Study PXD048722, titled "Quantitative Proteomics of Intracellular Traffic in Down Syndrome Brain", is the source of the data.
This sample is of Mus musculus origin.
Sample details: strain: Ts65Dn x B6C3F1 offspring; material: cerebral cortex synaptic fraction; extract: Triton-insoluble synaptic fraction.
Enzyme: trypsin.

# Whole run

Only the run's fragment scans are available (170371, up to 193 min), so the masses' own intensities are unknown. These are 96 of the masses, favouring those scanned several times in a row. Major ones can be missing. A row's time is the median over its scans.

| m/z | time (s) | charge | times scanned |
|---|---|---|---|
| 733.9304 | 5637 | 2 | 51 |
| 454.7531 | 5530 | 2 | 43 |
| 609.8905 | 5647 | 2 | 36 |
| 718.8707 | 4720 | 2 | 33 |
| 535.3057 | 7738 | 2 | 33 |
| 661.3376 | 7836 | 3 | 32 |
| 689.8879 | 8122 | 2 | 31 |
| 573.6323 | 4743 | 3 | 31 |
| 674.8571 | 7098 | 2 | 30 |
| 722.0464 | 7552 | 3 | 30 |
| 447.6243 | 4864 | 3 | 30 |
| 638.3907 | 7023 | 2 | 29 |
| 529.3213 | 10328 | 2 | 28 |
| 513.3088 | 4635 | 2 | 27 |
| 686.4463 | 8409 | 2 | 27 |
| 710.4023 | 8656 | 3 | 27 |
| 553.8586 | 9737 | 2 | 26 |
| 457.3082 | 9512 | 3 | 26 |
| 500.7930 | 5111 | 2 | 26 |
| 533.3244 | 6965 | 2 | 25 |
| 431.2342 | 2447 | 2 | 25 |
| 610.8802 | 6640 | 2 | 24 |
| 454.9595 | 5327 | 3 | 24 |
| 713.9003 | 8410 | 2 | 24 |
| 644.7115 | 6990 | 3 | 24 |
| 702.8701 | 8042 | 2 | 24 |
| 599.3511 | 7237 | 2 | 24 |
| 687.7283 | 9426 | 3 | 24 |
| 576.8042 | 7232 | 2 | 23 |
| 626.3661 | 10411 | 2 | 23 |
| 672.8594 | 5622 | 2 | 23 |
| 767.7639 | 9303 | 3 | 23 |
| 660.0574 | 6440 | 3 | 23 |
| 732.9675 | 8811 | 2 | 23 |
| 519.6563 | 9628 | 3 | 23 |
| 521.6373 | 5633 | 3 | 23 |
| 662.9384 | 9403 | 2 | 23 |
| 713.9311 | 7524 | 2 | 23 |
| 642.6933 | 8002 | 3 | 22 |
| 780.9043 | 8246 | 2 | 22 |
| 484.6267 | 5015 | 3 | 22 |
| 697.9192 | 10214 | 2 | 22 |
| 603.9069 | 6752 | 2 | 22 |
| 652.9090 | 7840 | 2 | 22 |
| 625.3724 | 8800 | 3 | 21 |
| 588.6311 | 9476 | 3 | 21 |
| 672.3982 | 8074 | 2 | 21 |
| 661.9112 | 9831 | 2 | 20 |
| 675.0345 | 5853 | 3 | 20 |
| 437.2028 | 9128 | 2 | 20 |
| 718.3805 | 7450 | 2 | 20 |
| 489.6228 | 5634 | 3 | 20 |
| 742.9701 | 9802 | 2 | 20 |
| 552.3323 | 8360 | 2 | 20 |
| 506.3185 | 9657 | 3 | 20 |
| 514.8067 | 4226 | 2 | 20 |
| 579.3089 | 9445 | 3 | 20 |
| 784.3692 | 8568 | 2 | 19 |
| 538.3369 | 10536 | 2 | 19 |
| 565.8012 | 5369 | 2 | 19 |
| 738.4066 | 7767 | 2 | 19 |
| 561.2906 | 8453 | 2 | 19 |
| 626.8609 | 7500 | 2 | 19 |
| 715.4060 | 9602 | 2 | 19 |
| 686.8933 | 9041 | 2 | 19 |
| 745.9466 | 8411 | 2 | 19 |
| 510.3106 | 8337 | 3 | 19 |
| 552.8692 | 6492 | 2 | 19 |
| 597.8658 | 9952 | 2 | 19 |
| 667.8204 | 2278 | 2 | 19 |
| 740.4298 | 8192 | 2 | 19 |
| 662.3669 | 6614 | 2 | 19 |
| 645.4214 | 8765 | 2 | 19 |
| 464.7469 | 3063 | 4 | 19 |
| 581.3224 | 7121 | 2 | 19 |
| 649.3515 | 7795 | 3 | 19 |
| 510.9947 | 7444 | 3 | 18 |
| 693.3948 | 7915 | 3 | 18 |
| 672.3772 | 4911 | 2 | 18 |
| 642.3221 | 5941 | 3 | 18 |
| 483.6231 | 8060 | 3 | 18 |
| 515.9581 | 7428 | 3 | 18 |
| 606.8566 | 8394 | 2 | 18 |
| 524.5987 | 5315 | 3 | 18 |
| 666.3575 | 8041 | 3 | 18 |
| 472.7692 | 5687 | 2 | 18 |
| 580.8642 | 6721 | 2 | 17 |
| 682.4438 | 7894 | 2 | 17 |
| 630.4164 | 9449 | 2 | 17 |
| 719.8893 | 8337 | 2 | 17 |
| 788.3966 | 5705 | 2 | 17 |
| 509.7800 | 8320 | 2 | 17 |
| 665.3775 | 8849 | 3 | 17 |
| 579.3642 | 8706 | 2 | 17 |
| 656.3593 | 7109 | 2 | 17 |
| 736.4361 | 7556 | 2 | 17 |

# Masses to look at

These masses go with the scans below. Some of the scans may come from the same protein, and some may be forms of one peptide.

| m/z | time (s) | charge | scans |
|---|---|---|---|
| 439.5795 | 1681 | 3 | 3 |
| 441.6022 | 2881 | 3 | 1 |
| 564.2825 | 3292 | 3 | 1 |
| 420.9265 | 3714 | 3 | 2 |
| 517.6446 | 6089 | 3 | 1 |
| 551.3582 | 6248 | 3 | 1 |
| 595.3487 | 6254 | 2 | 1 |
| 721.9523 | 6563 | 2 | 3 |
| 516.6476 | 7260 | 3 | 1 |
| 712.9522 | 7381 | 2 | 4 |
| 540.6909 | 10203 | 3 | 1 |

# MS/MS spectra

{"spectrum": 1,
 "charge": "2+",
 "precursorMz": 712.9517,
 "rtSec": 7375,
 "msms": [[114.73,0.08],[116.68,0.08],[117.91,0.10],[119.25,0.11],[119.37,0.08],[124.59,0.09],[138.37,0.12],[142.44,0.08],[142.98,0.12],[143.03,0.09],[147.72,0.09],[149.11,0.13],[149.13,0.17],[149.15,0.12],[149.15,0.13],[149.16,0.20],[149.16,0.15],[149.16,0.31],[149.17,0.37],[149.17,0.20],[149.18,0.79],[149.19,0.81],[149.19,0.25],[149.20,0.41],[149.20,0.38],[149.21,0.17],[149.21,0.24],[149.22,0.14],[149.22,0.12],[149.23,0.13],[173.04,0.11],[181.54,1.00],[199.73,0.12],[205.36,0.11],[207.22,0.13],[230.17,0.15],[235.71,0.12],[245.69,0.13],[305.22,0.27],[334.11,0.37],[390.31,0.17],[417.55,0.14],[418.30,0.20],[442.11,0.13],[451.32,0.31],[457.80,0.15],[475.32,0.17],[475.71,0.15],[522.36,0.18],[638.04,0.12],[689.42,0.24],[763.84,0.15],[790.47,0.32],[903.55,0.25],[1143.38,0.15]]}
Plausible peptides:
1. (tmtpro)-LGVDTIAK(tmtpro)	confident, 99%
Fragment ions: {"b5": 790.47, "y1": 451.32, "cleaved tag": 305.22, "b6": 903.55, "b4": 689.42, "b1": 418.30, "y2": 522.36, "a1": 390.31, "b2": 475.32}

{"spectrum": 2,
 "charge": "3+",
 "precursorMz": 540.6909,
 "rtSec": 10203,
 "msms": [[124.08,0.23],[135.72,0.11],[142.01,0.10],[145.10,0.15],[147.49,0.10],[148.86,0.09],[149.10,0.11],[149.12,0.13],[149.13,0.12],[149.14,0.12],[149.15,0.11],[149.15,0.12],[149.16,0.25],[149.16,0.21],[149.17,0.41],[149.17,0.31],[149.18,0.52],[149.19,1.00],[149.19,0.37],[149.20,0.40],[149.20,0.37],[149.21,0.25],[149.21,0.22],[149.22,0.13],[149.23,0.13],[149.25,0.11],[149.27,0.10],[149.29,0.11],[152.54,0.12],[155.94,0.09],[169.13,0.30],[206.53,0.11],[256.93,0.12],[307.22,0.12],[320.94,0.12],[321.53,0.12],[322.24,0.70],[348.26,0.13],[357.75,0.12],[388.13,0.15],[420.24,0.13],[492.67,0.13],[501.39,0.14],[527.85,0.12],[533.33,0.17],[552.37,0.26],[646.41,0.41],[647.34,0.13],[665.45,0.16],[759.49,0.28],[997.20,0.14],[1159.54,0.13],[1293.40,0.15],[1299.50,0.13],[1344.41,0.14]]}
Plausible peptides:
1. (tmtpro)-DILLPVITK(tmtpro)	probable, 90%
Fragment ions: {"b3": 646.41, "b4": 759.49, "y2": 552.37, "b2": 533.33, "y3": 665.45, "b1": 420.24}

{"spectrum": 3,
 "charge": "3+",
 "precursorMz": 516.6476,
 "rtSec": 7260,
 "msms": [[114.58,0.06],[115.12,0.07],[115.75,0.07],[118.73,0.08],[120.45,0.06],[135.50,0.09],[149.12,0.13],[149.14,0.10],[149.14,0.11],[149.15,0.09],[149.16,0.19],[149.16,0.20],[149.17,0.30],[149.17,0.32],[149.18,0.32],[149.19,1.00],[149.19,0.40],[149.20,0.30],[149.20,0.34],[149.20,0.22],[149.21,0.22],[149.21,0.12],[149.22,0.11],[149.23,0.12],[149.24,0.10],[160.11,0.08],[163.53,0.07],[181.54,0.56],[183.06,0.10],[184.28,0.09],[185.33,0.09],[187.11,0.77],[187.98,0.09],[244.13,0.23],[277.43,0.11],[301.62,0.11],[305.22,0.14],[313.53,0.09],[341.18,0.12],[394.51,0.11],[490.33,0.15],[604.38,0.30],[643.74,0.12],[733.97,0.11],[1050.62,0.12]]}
Plausible peptides:
1. (tmtpro)-LK(tmtpro)ELDPGPA	probable, 95%
Fragment ions: {"y2": 187.11, "b5^2": 604.38, "y3": 244.13, "b3^2": 490.33, "cleaved tag": 305.22, "y4": 341.18}

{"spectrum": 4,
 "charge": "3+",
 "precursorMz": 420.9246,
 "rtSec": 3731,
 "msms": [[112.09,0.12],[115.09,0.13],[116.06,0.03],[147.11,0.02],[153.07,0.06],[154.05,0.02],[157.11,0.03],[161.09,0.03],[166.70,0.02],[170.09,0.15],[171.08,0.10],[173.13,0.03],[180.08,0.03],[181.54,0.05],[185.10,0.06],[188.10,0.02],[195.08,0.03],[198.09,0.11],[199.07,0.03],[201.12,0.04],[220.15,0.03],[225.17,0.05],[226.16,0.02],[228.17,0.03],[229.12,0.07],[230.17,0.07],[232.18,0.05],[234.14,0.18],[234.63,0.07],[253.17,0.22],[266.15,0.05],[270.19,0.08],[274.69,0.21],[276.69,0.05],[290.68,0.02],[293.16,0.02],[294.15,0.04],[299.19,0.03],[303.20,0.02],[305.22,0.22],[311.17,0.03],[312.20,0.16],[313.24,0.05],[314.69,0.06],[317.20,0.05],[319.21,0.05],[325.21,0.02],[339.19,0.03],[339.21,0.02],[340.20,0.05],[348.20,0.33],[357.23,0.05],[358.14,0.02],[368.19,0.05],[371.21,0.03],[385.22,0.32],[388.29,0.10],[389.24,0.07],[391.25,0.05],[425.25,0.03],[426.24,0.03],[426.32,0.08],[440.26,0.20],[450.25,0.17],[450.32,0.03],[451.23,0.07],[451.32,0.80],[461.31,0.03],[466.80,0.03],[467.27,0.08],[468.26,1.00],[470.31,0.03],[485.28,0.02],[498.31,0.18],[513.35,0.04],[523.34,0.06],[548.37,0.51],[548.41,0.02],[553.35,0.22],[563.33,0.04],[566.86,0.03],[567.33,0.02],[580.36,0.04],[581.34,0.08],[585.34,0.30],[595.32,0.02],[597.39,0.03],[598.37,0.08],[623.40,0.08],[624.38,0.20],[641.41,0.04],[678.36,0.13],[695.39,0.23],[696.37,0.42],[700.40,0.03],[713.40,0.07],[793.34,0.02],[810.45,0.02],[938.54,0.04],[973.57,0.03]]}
Plausible peptides:
1. QSLRLDPK(tmtpro)	confident, 99%
Fragment ions: {"b4-NH3": 468.26, "y1": 451.32, "y2": 548.37, "b6-NH3": 696.37, "b6-H2O^2": 348.20, "int RLD": 385.22, "b6-H2O": 695.39, "cleaved tag": 305.22, "y2^2": 274.69, "b4-H2O^2": 234.14, "int LRLD": 498.31, "imm. R-NH3": 112.09, "b2-H2O": 198.09, "b4-H2O": 467.27, "b5-NH3": 581.34, "int LR": 270.19, "b5": 598.37, "int LD": 229.12, "b6": 713.40, "b4-NH3^2": 234.63, "y6^2": 523.34, "int SLR": 357.23, "int SL": 201.12, "b5-H2O": 580.36, "y7^2": 566.86, "b2-NH3": 199.07, "b3-H2O": 311.17, "int SL-CO": 173.13, "int SLRL": 470.31, "y5^2": 466.80, "int SLR-H2O": 339.21, "a2": 188.10, "b7": 810.45, "b5-H2O^2": 290.68, "b4": 485.28}

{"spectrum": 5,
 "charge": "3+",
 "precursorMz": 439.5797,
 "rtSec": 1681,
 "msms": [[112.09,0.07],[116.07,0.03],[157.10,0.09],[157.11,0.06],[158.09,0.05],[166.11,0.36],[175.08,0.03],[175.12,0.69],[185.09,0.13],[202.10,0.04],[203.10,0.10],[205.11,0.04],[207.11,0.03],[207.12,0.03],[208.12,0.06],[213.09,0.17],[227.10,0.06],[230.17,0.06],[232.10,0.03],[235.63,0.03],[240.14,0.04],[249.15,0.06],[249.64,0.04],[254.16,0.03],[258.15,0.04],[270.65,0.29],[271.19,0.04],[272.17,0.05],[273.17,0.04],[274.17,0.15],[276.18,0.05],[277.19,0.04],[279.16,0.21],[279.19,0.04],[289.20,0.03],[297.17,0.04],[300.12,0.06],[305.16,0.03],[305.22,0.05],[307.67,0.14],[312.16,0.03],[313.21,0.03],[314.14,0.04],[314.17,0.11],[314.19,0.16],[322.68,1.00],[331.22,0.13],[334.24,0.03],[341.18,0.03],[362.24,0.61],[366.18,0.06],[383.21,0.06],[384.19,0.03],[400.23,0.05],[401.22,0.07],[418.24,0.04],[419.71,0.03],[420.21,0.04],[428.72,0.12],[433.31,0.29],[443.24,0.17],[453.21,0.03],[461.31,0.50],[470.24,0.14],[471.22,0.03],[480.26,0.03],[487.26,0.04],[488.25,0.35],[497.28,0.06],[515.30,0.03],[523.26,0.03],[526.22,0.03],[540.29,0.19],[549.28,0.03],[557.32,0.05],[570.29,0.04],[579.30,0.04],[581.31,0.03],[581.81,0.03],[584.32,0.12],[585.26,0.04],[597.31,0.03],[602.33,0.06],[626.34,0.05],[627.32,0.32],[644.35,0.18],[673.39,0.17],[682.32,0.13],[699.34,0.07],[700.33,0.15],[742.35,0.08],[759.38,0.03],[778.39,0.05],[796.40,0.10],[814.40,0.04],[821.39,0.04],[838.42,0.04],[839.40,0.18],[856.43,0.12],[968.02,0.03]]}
Plausible peptides:
1. (tmtpro)-GVPDSPERR	confident, 99%
Fragment ions: {"y5^2": 322.68, "y1": 175.12, "b1": 362.24, "b2": 461.31, "y2^2": 166.11, "y5-NH3": 627.32, "a2": 433.31, "y4-NH3^2": 270.65, "y4^2": 279.16, "y4-NH3": 540.29, "y5": 644.35, "y7-NH3": 839.40, "y3-NH3": 443.24, "b4": 673.39, "int PD": 213.09, "y2-NH3": 314.19, "int SPER": 470.24, "y2": 331.22, "int SP": 185.09, "int PDSPER": 682.32, "y7": 856.43, "y7^2": 428.72, "y5-NH3^2": 314.17, "int SP-CO": 157.10, "y6-NH3": 742.35, "imm. R-NH3": 112.09, "int PDS": 300.12, "int PER": 383.21, "int PE": 227.10, "y1-H2O": 157.11, "cleaved tag": 305.22, "y1-NH3": 158.09, "y5-H2O": 626.34, "y4": 557.32, "y7-NH3^2": 420.21, "int SPE": 314.14, "y7-H2O": 838.42, "a1": 334.24, "int PDSPE": 526.22, "y2-H2O": 313.21, "y7-H2O^2": 419.71, "y6": 759.38, "int VPD": 312.16}

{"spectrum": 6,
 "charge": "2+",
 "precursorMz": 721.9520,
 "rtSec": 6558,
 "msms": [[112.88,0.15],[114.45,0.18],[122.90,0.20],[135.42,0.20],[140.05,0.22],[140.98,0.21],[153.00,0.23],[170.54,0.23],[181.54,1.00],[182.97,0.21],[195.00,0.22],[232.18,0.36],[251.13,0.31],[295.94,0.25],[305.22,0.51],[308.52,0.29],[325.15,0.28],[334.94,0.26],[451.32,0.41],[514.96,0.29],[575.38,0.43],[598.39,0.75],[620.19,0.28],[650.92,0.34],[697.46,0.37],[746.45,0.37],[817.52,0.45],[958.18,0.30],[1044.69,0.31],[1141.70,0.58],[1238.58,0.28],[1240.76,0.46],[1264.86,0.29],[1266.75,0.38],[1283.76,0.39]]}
Plausible peptides:
1. (tmtpro)-DARVVFK(tmtpro)	probable, 90%
Fragment ions: {"y2": 598.39, "cleaved tag": 305.22, "y1": 451.32, "y3": 697.46, "b4": 746.45}

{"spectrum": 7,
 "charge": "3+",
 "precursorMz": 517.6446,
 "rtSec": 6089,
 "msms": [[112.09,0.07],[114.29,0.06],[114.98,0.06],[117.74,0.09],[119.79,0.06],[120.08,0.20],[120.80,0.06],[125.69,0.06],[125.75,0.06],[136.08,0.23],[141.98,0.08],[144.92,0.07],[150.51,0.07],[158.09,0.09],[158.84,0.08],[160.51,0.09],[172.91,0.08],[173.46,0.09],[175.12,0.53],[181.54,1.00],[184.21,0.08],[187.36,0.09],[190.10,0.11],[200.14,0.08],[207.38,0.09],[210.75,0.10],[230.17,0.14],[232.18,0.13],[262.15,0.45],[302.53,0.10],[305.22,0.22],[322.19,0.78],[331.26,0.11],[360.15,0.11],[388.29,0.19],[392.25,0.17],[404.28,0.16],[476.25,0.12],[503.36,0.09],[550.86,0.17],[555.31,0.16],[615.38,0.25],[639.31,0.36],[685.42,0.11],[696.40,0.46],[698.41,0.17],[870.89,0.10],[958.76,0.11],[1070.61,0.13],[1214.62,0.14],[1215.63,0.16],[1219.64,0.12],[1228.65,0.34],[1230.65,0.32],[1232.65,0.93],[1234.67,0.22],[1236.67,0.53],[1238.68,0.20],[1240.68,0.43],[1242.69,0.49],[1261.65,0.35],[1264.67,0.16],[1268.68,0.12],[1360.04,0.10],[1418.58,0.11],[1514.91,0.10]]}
Plausible peptides:
1. (tmtpro)-SYLK(tmtpro)EFR	probable, 95%
Fragment ions: {"y2": 322.19, "y1": 175.12, "b5^2": 615.38, "imm. Y": 136.08, "cleaved tag": 305.22, "imm. F": 120.08, "b1": 392.25, "b4^2": 550.86, "b2": 555.31, "y1-NH3": 158.09, "imm. R-NH3": 112.09}

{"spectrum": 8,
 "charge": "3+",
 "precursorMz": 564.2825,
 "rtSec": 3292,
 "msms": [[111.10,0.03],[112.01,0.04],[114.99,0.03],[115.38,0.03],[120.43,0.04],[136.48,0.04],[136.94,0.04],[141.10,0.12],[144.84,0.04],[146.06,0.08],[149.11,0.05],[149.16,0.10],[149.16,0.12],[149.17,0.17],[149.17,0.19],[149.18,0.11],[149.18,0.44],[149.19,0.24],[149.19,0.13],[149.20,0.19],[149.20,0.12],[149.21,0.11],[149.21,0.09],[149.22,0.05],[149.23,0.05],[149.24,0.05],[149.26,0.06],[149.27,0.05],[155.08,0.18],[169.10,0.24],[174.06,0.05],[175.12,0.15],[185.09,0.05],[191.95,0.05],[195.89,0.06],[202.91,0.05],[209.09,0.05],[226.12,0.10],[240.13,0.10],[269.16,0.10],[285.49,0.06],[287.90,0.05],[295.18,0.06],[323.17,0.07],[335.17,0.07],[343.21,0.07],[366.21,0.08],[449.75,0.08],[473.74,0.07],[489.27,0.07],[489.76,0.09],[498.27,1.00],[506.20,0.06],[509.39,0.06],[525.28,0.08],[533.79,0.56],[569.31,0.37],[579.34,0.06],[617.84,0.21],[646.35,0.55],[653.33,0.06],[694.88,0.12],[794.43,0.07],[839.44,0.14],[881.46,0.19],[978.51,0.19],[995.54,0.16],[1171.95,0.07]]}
Plausible peptides:
1. (ac)-MEPGPAAPSSGAPRPAR	confident, 99%
Fragment ions: {"y10^2": 498.27, "y11^2": 533.79, "y14^2": 646.35, "y12^2": 569.31, "int PA": 169.10, "y13^2": 617.84, "y10-NH3": 978.51, "y9-NH3": 881.46, "int PG": 155.08, "y10": 995.54, "y1": 175.12, "y15^2": 694.88, "int PA-CO": 141.10, "int PAA": 240.13, "int GPA": 226.12, "y10-NH3^2": 489.76, "y9^2": 449.75, "a1": 146.06, "y11-NH3^2": 525.28, "int PGPA": 323.17, "y8-NH3": 794.43, "y3": 343.21, "y10-H2O^2": 489.27, "y5-NH3": 579.34, "int PS": 185.09, "b1": 174.06}

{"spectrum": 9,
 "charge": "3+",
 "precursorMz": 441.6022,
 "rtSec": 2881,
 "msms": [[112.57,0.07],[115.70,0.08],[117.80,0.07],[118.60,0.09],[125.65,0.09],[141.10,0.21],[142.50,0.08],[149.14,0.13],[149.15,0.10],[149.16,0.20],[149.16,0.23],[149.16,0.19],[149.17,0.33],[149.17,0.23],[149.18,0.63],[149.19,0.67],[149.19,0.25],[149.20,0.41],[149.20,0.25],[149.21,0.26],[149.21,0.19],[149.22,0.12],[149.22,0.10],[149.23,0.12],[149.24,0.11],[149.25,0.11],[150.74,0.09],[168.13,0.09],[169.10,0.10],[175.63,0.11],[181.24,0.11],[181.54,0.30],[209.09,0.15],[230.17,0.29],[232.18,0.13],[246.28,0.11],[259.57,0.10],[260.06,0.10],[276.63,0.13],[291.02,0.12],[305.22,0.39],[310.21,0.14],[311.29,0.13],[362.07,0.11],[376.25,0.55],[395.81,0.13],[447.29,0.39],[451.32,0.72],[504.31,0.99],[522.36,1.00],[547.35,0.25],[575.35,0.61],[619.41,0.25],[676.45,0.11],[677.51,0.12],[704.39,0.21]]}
Plausible peptides:
1. (tmtpro)-AAGAEPAK(tmtpro)	confident, 99%
Fragment ions: {"y2": 522.36, "b3": 504.31, "y1": 451.32, "b4": 575.35, "b1": 376.25, "b2": 447.29, "cleaved tag": 305.22, "y3": 619.41, "a4": 547.35, "b5": 704.39, "y3^2": 310.21}

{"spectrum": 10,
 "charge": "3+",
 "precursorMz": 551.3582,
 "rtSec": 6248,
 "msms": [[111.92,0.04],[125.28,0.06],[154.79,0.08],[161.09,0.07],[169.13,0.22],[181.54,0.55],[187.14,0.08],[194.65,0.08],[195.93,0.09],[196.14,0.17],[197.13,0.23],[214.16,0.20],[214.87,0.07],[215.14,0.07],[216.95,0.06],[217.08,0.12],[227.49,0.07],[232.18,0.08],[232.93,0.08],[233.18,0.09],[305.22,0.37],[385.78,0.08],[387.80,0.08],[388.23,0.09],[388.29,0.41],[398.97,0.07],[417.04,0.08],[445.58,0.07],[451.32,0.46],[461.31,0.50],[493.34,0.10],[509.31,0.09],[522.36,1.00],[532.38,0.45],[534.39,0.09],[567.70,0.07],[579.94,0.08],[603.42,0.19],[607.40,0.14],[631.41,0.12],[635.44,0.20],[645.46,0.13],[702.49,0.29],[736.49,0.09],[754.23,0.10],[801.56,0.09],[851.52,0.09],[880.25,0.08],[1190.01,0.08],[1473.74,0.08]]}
Relative to scan 1, this peptide measures about 227.16 Da heavier. Recurring here: that scan's y1 and y2. Shifted by that mass: that scan's b1 to 645.46 (b3 here), b2 to 702.49 (b4 here).
Plausible peptides:
1. VK(tmtpro)LGVDTIAK(tmtpro)	confident, 99%
Fragment ions: {"y2": 522.36, "y1": 451.32, "b2": 532.38, "cleaved tag": 305.22, "b4": 702.49, "y3": 635.44, "int K(tmtpro)LG": 603.42, "b3": 645.46, "y5": 851.52, "b7^2": 509.31, "y4": 736.49, "b5": 801.56}

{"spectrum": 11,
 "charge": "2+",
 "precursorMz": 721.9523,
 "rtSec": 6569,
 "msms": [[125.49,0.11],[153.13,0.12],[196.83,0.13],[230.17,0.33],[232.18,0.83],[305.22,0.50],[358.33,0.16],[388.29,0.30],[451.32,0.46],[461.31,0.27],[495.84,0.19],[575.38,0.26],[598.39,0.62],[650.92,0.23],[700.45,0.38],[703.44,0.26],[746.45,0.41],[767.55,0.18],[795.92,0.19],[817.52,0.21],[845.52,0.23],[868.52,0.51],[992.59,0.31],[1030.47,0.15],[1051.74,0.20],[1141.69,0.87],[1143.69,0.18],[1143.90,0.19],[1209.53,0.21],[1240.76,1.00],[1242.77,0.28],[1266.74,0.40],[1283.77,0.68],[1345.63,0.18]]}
The same precursor as scan 6 and at about the same time. The peaks in common include that scan's b4, y1 and y2.
Plausible peptides:
1. (tmtpro)-DARVVFK(tmtpro)	probable, 85%
Fragment ions: {"y2": 598.39, "cleaved tag": 305.22, "y1": 451.32, "b4": 746.45, "b6": 992.59, "b5": 845.52, "a5": 817.52}

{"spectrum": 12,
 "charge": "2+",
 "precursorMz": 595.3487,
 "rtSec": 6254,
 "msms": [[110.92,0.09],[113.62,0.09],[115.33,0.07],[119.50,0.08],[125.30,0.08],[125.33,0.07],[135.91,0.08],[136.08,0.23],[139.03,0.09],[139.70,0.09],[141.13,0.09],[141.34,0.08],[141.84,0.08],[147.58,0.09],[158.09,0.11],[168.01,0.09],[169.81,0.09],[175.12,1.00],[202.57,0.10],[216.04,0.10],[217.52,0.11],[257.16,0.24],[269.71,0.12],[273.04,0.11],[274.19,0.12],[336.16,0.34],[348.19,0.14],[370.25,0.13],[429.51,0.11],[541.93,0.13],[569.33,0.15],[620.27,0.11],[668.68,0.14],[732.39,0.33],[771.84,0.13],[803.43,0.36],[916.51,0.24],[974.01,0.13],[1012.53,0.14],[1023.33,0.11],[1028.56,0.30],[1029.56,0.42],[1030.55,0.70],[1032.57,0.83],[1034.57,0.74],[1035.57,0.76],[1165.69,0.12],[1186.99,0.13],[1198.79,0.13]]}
Plausible peptides:
1. (tmtpro)-YTYALVR	probable, 95%
Fragment ions: {"y1": 175.12, "b4": 803.43, "int TYA": 336.16, "b3": 732.39, "b5": 916.51, "y2-NH3": 257.16, "imm. Y": 136.08, "b2": 569.33, "int YAL": 348.19, "y3-NH3": 370.25, "y2": 274.19, "y1-NH3": 158.09}

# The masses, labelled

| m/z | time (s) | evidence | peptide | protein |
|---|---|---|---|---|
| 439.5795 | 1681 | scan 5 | (tmtpro)-GVPDSPERR | Gad1 |
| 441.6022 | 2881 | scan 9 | (tmtpro)-AAGAEPAK(tmtpro) | Ubxn6 |
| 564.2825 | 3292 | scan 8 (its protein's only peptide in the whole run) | (ac)-MEPGPAAPSSGAPRPAR | Slc12a2 (rests on one peptide) |
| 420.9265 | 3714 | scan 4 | QSLRLDPK(tmtpro) | Tecr |
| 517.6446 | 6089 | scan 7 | (tmtpro)-SYLK(tmtpro)EFR | Tecr |
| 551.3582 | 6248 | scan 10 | VK(tmtpro)LGVDTIAK(tmtpro) | Ubxn6 |
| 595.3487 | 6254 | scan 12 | (tmtpro)-YTYALVR | Ubxn6 |
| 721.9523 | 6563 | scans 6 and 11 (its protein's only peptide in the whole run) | (tmtpro)-DARVVFK(tmtpro) | Pcdhb13 (rests on one peptide) |
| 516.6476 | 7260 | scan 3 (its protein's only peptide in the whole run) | (tmtpro)-LK(tmtpro)ELDPGPA | Vma22 (rests on one peptide) |
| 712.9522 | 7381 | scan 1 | (tmtpro)-LGVDTIAK(tmtpro) | Ubxn6 |
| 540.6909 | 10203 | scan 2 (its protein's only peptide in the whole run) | (tmtpro)-DILLPVITK(tmtpro) | Dock2 (rests on one peptide) |

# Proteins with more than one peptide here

- Scans 1, 9, 10 and 12: 4 peptides of UBX domain-containing protein 6 (Ubxn6, Q99PL6). These scans cover residues 171-180, 334-340 and 420-427 of its 442 residues.
- Scans 4 and 7: 2 peptides of Very-long-chain enoyl-CoA reductase (Tecr, Q9CY27). These scans cover residues 48-55 and 288-294 of its 308 residues.